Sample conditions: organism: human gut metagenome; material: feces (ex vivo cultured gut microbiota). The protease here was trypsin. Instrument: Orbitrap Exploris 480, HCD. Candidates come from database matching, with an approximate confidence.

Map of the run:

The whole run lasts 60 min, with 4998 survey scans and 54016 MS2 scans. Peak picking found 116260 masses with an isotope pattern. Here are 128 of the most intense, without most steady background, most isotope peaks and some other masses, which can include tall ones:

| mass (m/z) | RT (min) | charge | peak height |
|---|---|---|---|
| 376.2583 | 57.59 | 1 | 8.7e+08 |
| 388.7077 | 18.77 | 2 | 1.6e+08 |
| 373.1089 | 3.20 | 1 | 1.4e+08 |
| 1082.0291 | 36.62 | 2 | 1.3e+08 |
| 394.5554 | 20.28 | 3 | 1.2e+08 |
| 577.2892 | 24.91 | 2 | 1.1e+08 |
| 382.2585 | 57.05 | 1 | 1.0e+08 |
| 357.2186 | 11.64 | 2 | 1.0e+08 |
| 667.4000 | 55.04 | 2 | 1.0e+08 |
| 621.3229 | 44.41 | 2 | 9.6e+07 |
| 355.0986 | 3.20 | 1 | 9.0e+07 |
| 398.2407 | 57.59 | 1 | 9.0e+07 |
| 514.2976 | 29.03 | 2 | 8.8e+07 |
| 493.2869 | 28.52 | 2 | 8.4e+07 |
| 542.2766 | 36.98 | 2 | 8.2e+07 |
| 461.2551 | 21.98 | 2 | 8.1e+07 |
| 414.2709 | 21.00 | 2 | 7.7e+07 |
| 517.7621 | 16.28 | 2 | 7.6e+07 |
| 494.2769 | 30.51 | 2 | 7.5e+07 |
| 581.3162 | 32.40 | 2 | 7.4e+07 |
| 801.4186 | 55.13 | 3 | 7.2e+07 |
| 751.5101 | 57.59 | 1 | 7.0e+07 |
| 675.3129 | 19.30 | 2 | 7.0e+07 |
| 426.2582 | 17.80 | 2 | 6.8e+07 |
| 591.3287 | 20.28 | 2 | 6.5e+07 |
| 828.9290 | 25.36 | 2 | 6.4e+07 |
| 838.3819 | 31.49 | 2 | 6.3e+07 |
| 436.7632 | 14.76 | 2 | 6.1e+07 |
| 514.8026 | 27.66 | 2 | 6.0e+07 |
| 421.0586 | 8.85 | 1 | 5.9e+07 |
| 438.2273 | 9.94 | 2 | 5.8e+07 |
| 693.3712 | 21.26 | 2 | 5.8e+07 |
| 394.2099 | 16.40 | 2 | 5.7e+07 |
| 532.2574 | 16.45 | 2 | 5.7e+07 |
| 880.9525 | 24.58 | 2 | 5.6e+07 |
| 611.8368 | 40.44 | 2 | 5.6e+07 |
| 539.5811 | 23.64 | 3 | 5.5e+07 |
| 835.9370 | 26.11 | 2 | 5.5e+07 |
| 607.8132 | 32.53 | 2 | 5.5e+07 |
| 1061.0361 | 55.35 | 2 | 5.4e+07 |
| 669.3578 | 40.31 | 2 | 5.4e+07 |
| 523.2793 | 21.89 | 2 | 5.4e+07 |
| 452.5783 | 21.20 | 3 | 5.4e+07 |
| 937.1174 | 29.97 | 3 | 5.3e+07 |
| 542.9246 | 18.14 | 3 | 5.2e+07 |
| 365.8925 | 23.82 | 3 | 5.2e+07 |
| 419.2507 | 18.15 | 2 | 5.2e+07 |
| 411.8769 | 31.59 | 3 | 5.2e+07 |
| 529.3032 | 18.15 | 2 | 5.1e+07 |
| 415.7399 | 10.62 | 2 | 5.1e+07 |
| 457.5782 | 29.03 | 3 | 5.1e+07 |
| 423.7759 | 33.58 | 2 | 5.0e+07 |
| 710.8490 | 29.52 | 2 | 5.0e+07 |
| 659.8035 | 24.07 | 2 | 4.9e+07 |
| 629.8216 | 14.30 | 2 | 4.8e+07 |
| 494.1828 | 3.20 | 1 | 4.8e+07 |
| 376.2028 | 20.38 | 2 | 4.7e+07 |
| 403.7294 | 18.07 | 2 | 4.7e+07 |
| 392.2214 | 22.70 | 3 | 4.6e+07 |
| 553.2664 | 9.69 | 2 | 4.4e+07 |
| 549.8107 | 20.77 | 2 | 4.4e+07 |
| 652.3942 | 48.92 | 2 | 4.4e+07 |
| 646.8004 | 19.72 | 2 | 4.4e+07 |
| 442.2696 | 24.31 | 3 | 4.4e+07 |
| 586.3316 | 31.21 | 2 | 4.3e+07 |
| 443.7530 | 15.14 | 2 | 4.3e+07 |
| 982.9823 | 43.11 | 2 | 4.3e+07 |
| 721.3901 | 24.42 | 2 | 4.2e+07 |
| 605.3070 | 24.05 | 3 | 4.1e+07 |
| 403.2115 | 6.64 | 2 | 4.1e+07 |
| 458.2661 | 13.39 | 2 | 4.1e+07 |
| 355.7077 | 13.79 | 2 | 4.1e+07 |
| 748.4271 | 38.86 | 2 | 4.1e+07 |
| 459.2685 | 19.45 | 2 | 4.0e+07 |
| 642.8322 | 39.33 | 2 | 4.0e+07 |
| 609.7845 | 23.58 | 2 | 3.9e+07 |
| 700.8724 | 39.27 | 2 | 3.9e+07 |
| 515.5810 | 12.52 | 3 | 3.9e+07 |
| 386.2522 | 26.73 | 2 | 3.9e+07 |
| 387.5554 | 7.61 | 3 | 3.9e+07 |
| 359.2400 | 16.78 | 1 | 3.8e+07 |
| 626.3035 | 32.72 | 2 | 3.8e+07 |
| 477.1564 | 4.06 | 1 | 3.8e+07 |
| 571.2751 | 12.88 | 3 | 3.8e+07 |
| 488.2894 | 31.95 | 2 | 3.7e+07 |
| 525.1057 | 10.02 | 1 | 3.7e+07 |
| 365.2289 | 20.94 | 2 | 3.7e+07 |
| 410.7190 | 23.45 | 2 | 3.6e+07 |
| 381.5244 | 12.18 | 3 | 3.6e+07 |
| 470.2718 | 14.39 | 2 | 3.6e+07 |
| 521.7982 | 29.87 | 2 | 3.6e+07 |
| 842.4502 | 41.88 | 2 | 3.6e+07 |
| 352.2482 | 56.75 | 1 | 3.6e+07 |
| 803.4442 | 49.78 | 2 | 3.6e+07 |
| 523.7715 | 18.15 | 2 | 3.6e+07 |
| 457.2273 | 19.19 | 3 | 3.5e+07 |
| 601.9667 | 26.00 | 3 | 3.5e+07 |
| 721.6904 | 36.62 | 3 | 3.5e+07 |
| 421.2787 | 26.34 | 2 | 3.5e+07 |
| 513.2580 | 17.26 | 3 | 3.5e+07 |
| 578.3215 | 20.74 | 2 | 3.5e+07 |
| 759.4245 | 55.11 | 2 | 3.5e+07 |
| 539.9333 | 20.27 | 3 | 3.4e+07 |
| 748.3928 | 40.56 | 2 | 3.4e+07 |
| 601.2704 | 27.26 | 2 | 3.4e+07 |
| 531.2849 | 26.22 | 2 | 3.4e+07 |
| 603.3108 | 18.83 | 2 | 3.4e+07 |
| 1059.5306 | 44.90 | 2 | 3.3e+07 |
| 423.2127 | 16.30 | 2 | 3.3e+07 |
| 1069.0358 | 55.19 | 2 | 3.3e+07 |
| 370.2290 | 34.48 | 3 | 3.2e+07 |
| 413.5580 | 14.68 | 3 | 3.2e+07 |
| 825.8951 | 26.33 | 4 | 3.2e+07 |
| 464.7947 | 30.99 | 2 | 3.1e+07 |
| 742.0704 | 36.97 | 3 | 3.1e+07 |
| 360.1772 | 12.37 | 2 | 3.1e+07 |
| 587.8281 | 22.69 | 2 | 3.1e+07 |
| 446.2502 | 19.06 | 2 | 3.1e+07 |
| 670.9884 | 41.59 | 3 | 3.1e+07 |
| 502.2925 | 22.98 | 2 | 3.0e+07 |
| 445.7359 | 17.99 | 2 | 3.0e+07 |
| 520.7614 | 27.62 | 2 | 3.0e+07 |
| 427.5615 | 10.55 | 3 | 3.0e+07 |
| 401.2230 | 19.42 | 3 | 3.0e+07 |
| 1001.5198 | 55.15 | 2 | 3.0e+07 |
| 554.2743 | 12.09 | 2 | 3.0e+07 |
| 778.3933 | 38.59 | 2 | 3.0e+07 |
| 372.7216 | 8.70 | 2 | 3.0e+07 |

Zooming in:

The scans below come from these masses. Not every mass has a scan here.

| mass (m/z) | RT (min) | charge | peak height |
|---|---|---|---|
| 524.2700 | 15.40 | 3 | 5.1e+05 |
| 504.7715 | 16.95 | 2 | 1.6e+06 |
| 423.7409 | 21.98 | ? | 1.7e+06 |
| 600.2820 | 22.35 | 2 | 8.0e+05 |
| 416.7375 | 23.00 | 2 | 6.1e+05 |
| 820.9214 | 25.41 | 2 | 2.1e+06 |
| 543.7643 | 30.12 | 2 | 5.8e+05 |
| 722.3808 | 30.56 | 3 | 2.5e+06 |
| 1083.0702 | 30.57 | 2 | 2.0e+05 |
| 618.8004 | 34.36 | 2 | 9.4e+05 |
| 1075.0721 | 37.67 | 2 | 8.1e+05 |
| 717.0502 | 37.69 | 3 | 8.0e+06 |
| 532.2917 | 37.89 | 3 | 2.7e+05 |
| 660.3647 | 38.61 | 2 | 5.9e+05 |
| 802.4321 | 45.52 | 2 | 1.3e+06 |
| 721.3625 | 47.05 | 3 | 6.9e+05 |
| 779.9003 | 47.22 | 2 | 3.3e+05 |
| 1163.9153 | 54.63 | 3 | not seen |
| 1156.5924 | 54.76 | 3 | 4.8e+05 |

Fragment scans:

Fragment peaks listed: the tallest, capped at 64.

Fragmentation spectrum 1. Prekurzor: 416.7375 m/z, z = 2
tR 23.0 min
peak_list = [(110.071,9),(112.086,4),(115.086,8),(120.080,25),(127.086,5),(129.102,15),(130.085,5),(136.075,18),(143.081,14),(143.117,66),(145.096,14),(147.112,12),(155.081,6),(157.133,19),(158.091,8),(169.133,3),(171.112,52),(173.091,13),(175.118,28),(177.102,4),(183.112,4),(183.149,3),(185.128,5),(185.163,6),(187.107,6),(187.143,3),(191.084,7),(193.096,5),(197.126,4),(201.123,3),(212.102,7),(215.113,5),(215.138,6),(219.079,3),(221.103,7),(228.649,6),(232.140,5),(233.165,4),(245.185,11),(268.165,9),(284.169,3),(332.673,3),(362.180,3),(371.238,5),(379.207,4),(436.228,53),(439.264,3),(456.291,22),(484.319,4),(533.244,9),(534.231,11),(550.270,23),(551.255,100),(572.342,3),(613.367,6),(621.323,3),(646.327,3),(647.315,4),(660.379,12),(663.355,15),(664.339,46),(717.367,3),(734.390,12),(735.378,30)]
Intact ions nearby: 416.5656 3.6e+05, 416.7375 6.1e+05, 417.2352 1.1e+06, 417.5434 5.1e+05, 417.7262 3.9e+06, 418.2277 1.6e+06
First choice: no confident match

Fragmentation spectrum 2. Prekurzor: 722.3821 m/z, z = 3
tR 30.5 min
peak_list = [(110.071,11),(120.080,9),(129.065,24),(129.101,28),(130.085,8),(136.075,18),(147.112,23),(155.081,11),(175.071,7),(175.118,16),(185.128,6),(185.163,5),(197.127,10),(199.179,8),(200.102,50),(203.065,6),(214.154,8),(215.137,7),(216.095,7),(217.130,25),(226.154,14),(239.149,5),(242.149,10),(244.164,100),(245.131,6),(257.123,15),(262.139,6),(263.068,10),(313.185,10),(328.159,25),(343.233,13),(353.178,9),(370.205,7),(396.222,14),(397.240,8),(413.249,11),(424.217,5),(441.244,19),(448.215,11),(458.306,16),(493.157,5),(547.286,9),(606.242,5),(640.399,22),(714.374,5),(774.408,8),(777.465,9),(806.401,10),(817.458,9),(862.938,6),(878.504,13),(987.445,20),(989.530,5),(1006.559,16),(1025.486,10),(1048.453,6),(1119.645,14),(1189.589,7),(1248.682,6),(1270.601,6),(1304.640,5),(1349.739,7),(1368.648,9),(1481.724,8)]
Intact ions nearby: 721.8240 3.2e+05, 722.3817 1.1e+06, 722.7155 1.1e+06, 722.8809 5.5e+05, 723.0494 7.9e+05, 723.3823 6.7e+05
First choice: AGAQLIDM[+15.9949]TEIQTHPTVVPK
Probability correct: 0.99
Next best: -
Assignments: y1 at 147.112, y2 at 244.164, y3 at 343.233, y6 at 640.399, y7 at 777.465, y8 at 878.504, y9 at 1006.559, y10 at 1119.645, y11 at 1248.682, y12 at 1349.739, y14 2+ at 806.401, y15 2+ at 862.938, b2 at 129.065, b3 at 200.102, b4 at 328.159, b5 at 441.244, y1-H2O at 129.101, y1-NH3 at 130.085, y2-H2O at 226.154, y9-NH3 at 989.530, y14-CH4SO 2+ at 774.408, b5-NH3 at 424.217, b12-NH3 at 1270.601, a5 at 413.249, int. VP at 197.127, int. QL-CO at 214.154, int. QL at 242.149, int. GAQ at 257.123, int. DM[+15.9949] at 263.068, int. AQL at 313.185, int. GAQL at 370.205, int. PTVV at 397.240, int. DM[+15.9949]TE at 493.157, H immonium at 110.071

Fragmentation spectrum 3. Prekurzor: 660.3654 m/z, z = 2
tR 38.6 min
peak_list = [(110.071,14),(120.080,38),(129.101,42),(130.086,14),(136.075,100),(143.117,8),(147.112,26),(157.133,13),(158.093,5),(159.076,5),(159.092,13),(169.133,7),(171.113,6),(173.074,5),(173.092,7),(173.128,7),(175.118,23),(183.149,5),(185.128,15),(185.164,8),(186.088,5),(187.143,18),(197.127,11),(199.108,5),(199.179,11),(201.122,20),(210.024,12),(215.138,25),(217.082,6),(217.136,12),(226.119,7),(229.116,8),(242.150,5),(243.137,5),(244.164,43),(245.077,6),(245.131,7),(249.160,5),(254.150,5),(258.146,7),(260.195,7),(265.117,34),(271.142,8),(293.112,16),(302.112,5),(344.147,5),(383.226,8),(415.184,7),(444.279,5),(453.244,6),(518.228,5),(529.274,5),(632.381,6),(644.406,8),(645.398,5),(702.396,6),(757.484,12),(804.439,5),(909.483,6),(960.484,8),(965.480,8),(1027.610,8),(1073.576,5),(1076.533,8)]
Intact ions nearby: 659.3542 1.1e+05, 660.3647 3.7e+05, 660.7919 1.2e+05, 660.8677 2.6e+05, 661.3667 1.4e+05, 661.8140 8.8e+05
First choice: YENGVLSISIPK
Probability correct: 0.99
Next best: -
Assignments: y1 at 147.112, y2 at 244.164, y4 at 444.279, y7 at 757.484, y10 at 1027.610, b2 at 293.112, y1-H2O at 129.101, y1-NH3 at 130.086, a2 at 265.117, Y immonium at 136.075

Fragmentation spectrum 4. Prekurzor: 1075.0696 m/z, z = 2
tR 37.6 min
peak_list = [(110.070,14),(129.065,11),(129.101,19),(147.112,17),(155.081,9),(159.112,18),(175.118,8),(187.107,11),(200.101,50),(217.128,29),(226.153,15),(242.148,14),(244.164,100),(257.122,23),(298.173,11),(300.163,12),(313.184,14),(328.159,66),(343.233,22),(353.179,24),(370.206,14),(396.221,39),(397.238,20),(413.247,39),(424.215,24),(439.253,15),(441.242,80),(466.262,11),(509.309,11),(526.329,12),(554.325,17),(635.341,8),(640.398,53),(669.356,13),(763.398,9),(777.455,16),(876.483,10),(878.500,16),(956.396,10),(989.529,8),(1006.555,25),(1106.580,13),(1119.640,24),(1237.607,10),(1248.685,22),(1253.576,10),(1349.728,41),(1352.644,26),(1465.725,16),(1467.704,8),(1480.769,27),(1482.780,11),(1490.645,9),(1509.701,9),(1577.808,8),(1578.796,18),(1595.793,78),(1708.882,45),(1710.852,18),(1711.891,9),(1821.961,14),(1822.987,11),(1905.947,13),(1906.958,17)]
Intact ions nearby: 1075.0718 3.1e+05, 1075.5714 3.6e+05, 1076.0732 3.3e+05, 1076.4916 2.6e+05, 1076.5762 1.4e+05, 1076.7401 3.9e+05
Relative to scan 2, the neutral mass is about 16.00 Da lighter. Shared peaks include that scan's y3, y6, y7, y8, y9, y10, y11 and y12.
First choice: AGAQLIDMTEIQTHPTVVPK
Probability correct: 0.99
Next best: -
Assignments: y1 at 147.112, y2 at 244.164, y3 at 343.233, y6 at 640.398, y7 at 777.455, y8 at 878.500, y9 at 1006.555, y10 at 1119.640, y11 at 1248.685, y12 at 1349.728, y13 at 1480.769, y14 at 1595.793, y15 at 1708.882, y16 at 1821.961, b2 at 129.065, b3 at 200.101, b4 at 328.159, b5 at 441.242, b6 at 554.325, b7 at 669.356, b18 at 1905.947, y1-H2O at 129.101, y2-H2O at 226.153, y9-NH3 at 989.529, b5-NH3 at 424.215, a4 at 300.163, a5 at 413.247, a6 at 526.329, int. QL at 242.148, int. GAQ at 257.122, int. PTV at 298.173, int. AQL at 313.184, int. GAQL at 370.206, H immonium at 110.070, b18 13C at 1906.958

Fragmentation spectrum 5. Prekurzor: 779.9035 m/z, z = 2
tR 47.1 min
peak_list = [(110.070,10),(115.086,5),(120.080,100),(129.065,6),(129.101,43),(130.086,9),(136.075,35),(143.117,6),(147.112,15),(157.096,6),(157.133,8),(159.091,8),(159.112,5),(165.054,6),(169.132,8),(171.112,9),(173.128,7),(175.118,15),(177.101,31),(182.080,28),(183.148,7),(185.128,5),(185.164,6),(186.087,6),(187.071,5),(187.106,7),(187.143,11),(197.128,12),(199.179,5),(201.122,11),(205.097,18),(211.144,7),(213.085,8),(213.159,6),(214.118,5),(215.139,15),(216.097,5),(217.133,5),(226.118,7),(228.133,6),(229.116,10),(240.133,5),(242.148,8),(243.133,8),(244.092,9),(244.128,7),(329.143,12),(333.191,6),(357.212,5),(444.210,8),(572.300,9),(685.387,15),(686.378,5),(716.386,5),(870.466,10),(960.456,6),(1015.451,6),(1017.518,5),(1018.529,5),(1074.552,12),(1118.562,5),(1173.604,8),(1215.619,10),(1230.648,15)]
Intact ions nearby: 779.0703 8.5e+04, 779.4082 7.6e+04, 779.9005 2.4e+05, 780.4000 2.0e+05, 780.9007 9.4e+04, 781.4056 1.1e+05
First choice: KDSQLIGQFGVGFY
Probability correct: 0.99
Next best: -
Assignments: y1 at 182.080, y2 at 329.143, b2 at 244.128, b5 at 572.300, b6 at 685.387, b8 at 870.466, b9 at 1017.518, b10 at 1074.552, b11 at 1173.604, b12 at 1230.648, b2-H2O at 226.118, int. GVG at 214.118, int. DSQL at 444.210, F immonium at 120.080, Y immonium at 136.075, b9 13C at 1018.529

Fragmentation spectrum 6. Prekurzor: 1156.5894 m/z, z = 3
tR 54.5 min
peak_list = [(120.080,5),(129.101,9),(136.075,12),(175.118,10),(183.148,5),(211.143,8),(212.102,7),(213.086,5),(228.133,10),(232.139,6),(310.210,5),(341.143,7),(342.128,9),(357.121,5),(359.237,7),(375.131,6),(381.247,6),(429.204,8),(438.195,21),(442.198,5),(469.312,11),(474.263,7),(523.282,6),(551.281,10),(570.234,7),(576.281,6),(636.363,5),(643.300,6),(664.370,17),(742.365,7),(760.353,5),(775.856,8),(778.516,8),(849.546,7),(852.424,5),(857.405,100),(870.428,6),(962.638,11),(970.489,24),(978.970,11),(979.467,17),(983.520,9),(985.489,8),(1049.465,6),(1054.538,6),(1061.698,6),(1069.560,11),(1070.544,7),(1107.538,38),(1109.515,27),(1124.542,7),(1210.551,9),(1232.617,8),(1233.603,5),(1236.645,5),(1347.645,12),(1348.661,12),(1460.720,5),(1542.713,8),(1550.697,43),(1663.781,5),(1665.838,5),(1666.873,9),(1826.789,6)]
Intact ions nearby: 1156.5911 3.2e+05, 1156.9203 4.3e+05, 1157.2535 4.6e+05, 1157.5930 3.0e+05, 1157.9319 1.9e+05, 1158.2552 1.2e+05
First choice: SAQLGDAVQLASLPPAGDILPNETPC[+57.0215]YITGWGR
Probability correct: 0.90
Next best: -
Assignments: y1 at 175.118, y2 at 232.139, y5 at 576.281, y7 at 852.424, y9 at 1109.515, y10 at 1210.551, y13 at 1550.697, y13 2+ at 775.856, y14 at 1663.781, y20 2+ at 1107.538, b7 at 643.300, b8 at 742.365, b9 at 870.428, b10 at 983.520, b11 at 1054.538, b12-NH3 at 1124.542, b13-H2O at 1236.645, int. PNE at 341.143, int. PPAGD at 438.195, int. PPAGDI at 551.281, Y immonium at 136.075
Looks chimeric with: KLNIPIVAIVDTNC[+57.0215]NPDEIDYVIPGNDDAIR (3+, m/z 1156.26): y3 at 359.237, b4 at 469.312, y4 at 474.263, y7 at 760.353, b7 at 778.516, b8 at 849.546, y8 at 857.405, b9 at 962.638, y9 at 970.489, b10 at 1061.698, y10 at 1069.560, y11 at 1232.617, y12 at 1347.645

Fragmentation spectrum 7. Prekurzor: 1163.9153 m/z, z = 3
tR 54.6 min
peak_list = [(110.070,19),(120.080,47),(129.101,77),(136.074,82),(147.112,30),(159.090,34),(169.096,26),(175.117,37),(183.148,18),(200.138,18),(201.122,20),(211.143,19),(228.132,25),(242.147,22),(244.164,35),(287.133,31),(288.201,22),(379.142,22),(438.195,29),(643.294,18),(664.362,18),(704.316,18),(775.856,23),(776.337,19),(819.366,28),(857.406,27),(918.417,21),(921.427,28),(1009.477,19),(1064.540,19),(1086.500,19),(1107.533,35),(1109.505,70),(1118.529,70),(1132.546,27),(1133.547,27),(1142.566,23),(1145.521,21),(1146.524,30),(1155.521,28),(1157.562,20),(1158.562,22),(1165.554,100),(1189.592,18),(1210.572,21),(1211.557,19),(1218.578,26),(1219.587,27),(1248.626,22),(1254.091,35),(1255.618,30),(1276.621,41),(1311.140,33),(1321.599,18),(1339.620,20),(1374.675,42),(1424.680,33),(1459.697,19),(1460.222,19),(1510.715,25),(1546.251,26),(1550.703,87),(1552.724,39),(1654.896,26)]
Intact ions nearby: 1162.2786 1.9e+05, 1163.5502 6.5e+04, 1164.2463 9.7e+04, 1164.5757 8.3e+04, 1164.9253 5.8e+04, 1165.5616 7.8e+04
First choice: SAQLGDAVQLASLPPAGDILPNETPC[+57.0215]YITGWGR with a sodium ion in place of a proton (+21.982 Da); the site is not settled
Probability correct: 0.40
Next best: -
Assignments: y1 at 175.117, y9 at 1109.505, y10 at 1210.572, y11 at 1339.620, y13 at 1550.703, y13 2+ at 775.856, y20 2+ at 1118.529, y22 2+ at 1218.578, y23 2+ at 1254.091, y25 2+ at 1374.675, b3 at 287.133, b7 at 643.294, y11-H2O at 1321.599, Y immonium at 136.074, W immonium at 159.090

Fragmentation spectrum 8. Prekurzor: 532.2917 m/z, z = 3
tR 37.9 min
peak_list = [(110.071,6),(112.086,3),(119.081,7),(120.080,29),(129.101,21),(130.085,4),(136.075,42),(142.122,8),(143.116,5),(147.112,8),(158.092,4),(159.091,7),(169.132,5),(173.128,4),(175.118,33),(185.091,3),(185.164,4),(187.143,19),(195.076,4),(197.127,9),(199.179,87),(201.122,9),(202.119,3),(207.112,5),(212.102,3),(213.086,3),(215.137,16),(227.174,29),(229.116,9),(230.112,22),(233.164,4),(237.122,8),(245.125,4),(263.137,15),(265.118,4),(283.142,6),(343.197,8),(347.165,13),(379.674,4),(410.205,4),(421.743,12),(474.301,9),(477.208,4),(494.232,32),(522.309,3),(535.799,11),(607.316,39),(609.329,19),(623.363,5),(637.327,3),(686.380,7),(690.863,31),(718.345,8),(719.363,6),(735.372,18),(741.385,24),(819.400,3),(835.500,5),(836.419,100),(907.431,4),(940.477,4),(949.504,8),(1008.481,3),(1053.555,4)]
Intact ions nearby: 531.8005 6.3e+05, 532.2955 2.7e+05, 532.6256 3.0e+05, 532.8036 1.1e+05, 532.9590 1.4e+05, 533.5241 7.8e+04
First choice: ITYFLDRPDVLSR
Probability correct: 0.99
Next best: -
Assignments: y1 at 175.118, y4 at 474.301, y6 at 686.380, y7 2+ at 421.743, y9 2+ at 535.799, y10 2+ at 609.329, y11 2+ at 690.863, y12 2+ at 741.385, b2 at 215.137, y1-NH3 at 158.092, y2-NH3 at 245.125, y8-NH3 at 940.477, y9-NH3 at 1053.555, b2-H2O at 197.127, b6-H2O at 735.372, a2 at 187.143, R-NH3 immonium at 112.086, F immonium at 120.080, Y immonium at 136.075
Looks chimeric with: LITQLFGDR (2+, m/z 531.80): b2 at 227.174, y3 at 347.165, y4 at 494.232, y5 at 607.316, y7 at 836.419, y8 at 949.504

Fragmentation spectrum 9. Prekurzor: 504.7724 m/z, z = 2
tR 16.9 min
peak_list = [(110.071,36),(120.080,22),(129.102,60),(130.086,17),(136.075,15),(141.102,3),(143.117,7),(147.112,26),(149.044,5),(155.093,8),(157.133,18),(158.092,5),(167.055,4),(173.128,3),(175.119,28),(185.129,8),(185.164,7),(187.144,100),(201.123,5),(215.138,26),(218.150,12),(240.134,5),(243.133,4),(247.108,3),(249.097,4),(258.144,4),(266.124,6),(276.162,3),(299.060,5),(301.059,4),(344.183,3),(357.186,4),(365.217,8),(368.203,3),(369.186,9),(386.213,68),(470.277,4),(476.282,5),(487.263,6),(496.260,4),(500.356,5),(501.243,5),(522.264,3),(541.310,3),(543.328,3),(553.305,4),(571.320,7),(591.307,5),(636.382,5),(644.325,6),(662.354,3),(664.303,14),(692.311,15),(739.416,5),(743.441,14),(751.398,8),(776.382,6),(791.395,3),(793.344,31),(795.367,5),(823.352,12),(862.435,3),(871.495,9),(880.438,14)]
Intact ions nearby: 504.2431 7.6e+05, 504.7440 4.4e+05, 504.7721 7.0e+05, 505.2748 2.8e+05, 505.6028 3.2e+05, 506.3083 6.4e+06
First choice: KEDTGLFAK
Probability correct: 0.99
Next best: -
Assignments: y1 at 147.112, y2 at 218.150, y3 at 365.217, y7 at 751.398, y8 at 880.438, b2 at 258.144, b5 2+ at 266.124, b6 at 644.325, b7 at 791.395, b8 at 862.435, y1-H2O at 129.102, y1-NH3 at 130.086, y2-NH3 at 201.123, b2-H2O at 240.134, prec-NH3 2+ at 496.260, F immonium at 120.080
Looks chimeric with: RAEITPANADTVTR (3+, m/z 505.60): y1 at 175.119, b3 at 357.186, y4 at 476.282, b5 at 571.320, y5 at 591.307

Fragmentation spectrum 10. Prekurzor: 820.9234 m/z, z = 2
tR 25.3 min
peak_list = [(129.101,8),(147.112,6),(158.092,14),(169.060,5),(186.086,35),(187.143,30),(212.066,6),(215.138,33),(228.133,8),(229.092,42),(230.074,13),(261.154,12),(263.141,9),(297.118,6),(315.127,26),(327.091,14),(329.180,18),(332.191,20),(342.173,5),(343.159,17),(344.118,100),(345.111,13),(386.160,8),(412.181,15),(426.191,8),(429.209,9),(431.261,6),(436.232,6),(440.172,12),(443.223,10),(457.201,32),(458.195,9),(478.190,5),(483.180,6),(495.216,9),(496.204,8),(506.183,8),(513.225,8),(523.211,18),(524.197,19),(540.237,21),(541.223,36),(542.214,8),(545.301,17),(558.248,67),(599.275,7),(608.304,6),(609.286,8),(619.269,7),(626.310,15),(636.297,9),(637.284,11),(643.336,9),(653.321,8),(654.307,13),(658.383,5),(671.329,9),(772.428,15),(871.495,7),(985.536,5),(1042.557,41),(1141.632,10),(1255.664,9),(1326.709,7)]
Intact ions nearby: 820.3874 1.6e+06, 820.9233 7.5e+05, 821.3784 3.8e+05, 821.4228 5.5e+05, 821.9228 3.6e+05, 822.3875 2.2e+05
First choice: NAEANVGNVNINVAGGK
Probability correct: 0.99
Next best: -
Assignments: y1 at 147.112, y3 at 261.154, y4 at 332.191, y5 at 431.261, y6 at 545.301, y7 at 658.383, y8 at 772.428, y9 at 871.495, y10 at 985.536, y11 at 1042.557, y12 at 1141.632, y13 at 1255.664, y14 at 1326.709, b2 at 186.086, b3 at 315.127, b4 at 386.160, b6 at 599.275, y1-H2O at 129.101, b2-NH3 at 169.060, b3-H2O at 297.118, b5-NH3 at 483.180, a2 at 158.092, int. VAG at 228.133, int. NIN at 342.173

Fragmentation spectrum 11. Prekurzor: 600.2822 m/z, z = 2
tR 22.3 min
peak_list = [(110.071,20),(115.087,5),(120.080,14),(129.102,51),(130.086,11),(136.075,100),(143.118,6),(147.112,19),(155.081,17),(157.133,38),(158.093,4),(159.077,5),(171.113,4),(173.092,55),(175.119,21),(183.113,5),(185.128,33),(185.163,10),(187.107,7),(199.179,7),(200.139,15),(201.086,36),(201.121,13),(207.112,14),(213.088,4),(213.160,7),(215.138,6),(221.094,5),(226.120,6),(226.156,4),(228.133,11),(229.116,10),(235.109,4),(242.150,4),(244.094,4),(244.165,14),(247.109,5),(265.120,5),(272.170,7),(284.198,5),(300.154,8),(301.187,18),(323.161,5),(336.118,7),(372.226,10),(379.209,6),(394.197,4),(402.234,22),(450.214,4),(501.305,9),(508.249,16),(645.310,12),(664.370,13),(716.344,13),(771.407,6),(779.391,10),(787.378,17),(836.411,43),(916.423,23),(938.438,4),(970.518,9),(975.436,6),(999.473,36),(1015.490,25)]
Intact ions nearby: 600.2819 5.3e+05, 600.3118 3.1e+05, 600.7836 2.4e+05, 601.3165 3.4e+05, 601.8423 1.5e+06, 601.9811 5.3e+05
First choice: AEYGDYVTGPK
Probability correct: 0.99
Next best: -
Assignments: y1 at 147.112, y2 at 244.165, y3 at 301.187, y4 at 402.234, y5 at 501.305, y6 at 664.370, y7 at 779.391, y8 at 836.411, y9 at 999.473, b2 at 201.086, y1-H2O at 129.102, y1-NH3 at 130.086, y2-H2O at 226.156, y5-H2O 2+ at 242.150, a2 at 173.092, int. GP at 155.081, int. TG at 159.077, int. VT-H2O at 183.113, int. VT at 201.121, int. YGD at 336.118, Y immonium at 136.075

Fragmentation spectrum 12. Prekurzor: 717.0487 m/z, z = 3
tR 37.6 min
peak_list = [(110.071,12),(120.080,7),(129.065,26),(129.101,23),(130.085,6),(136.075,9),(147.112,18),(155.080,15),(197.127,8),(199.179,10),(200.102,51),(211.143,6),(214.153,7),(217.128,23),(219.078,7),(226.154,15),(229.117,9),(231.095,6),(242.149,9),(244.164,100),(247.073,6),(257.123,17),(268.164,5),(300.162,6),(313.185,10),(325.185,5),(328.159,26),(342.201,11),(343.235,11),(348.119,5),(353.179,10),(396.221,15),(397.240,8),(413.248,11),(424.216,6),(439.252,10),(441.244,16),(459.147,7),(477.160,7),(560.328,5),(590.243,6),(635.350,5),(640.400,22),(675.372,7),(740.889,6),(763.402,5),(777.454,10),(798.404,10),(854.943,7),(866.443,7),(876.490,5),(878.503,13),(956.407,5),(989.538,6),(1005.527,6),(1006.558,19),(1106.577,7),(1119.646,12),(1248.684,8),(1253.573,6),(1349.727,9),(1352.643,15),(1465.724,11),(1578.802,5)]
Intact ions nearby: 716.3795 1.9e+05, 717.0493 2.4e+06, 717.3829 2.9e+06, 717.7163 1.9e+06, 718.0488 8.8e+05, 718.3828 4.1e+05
Same neutral mass as scan 4, in a different charge state and at about the same time. Recurring here: that scan's y3, y6, y7, y8, y9, y10, y11 and y12.
First choice: AGAQLIDMTEIQTHPTVVPK
Probability correct: 0.99
Next best: -
Assignments: y1 at 147.112, y2 at 244.164, y3 at 343.235, y6 at 640.400, y7 at 777.454, y8 at 878.503, y9 at 1006.558, y10 at 1119.646, y10 2+ at 560.328, y11 at 1248.684, y12 at 1349.727, y12 2+ at 675.372, y13 2+ at 740.889, y14 2+ at 798.404, y15 2+ at 854.943, b2 at 129.065, b3 at 200.102, b4 at 328.159, b5 at 441.244, y1-H2O at 129.101, y1-NH3 at 130.085, y2-H2O at 226.154, y9-NH3 at 989.538, b5-NH3 at 424.216, a4 at 300.162, a5 at 413.248, int. VP at 197.127, int. QL-CO at 214.153, int. DM-CO at 219.078, int. ID at 229.117, int. TE at 231.095, int. QL at 242.149, int. DM at 247.073, int. GAQ at 257.123, int. AQL at 313.185, int. LID at 342.201, int. DMT at 348.119, int. PTVV at 397.240, int. DMTE at 477.160, H immonium at 110.071

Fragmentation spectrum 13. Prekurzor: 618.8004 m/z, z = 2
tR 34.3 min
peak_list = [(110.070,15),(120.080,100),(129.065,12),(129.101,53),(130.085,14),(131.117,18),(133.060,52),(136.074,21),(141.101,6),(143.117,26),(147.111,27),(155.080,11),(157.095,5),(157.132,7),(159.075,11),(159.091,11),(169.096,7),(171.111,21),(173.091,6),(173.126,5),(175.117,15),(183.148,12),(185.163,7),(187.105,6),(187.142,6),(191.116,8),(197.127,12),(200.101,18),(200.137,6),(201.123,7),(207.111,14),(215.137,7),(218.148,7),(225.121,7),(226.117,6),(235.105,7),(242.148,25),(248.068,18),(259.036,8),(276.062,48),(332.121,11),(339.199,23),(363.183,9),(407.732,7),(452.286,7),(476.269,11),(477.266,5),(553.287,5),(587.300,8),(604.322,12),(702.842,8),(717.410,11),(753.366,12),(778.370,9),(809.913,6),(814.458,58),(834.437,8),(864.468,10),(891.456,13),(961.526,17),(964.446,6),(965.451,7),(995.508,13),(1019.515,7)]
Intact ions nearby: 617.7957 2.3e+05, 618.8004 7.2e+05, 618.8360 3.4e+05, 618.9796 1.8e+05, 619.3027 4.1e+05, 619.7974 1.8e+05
First choice: DC[+57.0215]FPIQLSEK
Probability correct: 0.99
Next best: -
Assignments: y1 at 147.111, y3 at 363.183, y4 at 476.269, y5 at 604.322, y6 at 717.410, y7 at 814.458, y7 2+ at 407.732, y8 at 961.526, b2 at 276.062, y1-H2O at 129.101, y1-NH3 at 130.085, y5-NH3 at 587.300, a2 at 248.068, int. PIQ at 339.199, F immonium at 120.080

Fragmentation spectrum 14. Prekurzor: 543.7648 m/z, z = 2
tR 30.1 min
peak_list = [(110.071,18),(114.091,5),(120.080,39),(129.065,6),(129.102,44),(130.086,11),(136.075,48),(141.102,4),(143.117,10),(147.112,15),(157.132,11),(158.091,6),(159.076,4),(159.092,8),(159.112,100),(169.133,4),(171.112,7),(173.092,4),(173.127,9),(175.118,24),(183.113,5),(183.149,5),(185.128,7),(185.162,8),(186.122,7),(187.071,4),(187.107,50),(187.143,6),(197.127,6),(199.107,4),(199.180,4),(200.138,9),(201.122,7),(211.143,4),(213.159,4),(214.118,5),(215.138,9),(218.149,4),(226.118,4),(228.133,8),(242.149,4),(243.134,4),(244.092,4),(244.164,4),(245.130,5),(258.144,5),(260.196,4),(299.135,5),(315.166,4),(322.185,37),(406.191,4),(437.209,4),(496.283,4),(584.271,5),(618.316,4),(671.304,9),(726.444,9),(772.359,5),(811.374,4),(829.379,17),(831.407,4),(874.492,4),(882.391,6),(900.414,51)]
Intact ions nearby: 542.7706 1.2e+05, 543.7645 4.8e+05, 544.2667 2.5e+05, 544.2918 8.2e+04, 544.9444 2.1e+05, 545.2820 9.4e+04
First choice: SVAGTSFDFR
Probability correct: 0.99
Next best: -
Assignments: y1 at 175.118, y2 at 322.185, y3 at 437.209, y5 at 671.304, y6 at 772.359, y7 at 829.379, y8 at 900.414, b2 at 187.107, b3 at 258.144, b4 at 315.166, y1-NH3 at 158.091, y7-H2O at 811.374, y7-H2O 2+ at 406.191, a2 at 159.112, int. AG at 129.065, int. VA-CO at 143.117, int. GT at 159.076, int. VA at 171.112, int. VAG at 228.133, F immonium at 120.080

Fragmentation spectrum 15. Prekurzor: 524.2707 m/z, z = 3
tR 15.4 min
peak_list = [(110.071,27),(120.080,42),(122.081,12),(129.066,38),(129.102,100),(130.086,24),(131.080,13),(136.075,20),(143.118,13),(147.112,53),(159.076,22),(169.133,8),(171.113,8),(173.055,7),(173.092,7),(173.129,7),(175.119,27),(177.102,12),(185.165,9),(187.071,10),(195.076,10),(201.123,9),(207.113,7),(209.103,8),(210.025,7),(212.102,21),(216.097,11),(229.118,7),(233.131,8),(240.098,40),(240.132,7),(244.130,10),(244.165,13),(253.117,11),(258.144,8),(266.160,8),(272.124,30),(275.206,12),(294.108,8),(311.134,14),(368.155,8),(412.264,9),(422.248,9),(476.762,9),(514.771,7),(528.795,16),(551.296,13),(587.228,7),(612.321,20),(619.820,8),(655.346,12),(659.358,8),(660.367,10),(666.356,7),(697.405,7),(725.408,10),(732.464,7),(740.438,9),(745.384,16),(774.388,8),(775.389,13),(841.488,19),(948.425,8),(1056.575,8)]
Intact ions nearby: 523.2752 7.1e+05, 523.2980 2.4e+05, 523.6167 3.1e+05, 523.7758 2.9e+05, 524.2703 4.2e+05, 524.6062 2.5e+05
First choice: [-17.0265]-QQAGFSQTSQIHKK
Probability correct: 0.99
Next best: -
Assignments: y1 at 147.112, y2 at 275.206, y3 at 412.264, y6 at 740.438, y7 at 841.488, y9 at 1056.575, y9 2+ at 528.795, y12 2+ at 666.356, b2 at 240.098, b3 at 311.134, b4 at 368.155, y1-H2O at 129.102, y1-NH3 at 130.086, y8-NH3 2+ at 476.762, b3-NH3 at 294.108, a2 at 212.102, H immonium at 110.071, F immonium at 120.080

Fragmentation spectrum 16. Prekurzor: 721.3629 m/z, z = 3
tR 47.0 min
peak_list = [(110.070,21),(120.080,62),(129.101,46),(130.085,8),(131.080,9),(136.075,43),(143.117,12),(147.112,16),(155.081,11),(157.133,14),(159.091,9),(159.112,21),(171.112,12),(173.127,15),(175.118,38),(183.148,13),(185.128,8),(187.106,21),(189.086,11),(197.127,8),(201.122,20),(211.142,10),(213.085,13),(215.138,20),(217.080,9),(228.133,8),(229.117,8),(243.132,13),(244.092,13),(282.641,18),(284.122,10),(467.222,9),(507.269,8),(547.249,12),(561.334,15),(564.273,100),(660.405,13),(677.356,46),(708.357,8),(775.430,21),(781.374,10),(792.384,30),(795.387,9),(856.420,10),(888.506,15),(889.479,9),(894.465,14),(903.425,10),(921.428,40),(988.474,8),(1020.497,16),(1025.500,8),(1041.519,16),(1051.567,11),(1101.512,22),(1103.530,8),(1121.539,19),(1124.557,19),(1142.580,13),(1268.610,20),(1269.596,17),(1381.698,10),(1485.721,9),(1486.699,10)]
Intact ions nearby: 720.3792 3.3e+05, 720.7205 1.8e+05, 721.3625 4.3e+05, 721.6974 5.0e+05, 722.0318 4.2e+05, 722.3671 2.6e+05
First choice: VSDQLTHLFTVEDIPYER
Probability correct: 0.99
Next best: -
Assignments: y1 at 175.118, y3 at 467.222, y4 at 564.273, y4 2+ at 282.641, y5 at 677.356, y6 at 792.384, y7 at 921.428, y8 at 1020.497, y9 at 1121.539, y10 at 1268.610, y11 at 1381.698, y16 2+ at 988.474, b2 at 187.106, b7 at 781.374, b8 at 894.465, b9 at 1041.519, b10 at 1142.580, b13 at 1485.721, y4-NH3 at 547.249, y7-H2O at 903.425, y9-H2O at 1103.530, b3-H2O at 284.122, b10-H2O at 1124.557, a2 at 159.112, int. TV-CO at 173.127, int. IP-CO at 183.148, int. LT-H2O at 197.127, int. TV at 201.122, int. IP at 211.142, int. LT at 215.138, int. VE at 229.117, int. DQ at 244.092, H immonium at 110.070, F immonium at 120.080, Y immonium at 136.075
Looks chimeric with: TKEPGSLGEPLYLDVATTLR (3+, m/z 720.72): y5 at 561.334, y7 at 775.430, y8 at 888.506, y9 at 1051.567

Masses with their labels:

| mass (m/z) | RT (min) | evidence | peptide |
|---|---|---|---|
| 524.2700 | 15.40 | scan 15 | [-17.0265]-QQAGFSQTSQIHKK |
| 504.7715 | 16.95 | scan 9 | KEDTGLFAK |
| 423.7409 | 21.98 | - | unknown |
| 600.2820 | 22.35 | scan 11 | AEYGDYVTGPK |
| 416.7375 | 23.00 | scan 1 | unknown |
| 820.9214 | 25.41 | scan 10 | NAEANVGNVNINVAGGK |
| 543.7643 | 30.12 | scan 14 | SVAGTSFDFR |
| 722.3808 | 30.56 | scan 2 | AGAQLIDM[+15.9949]TEIQTHPTVVPK |
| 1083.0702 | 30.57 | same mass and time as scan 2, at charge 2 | AGAQLIDM[+15.9949]TEIQTHPTVVPK |
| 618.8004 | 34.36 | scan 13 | DC[+57.0215]FPIQLSEK |
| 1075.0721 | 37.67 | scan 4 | AGAQLIDMTEIQTHPTVVPK |
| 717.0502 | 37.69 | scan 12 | AGAQLIDMTEIQTHPTVVPK |
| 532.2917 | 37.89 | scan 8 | ITYFLDRPDVLSR |
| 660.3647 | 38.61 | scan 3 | YENGVLSISIPK |
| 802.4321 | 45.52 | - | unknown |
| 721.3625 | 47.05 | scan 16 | VSDQLTHLFTVEDIPYER |
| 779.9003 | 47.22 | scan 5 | KDSQLIGQFGVGFY |
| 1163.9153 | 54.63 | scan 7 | SAQLGDAVQLASLPPAGDILPNETPC[+57.0215]YITGWGR + a sodium ion in place of a proton (+21.982 Da) (site open) (only a guess) |
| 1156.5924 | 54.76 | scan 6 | SAQLGDAVQLASLPPAGDILPNETPC[+57.0215]YITGWGR |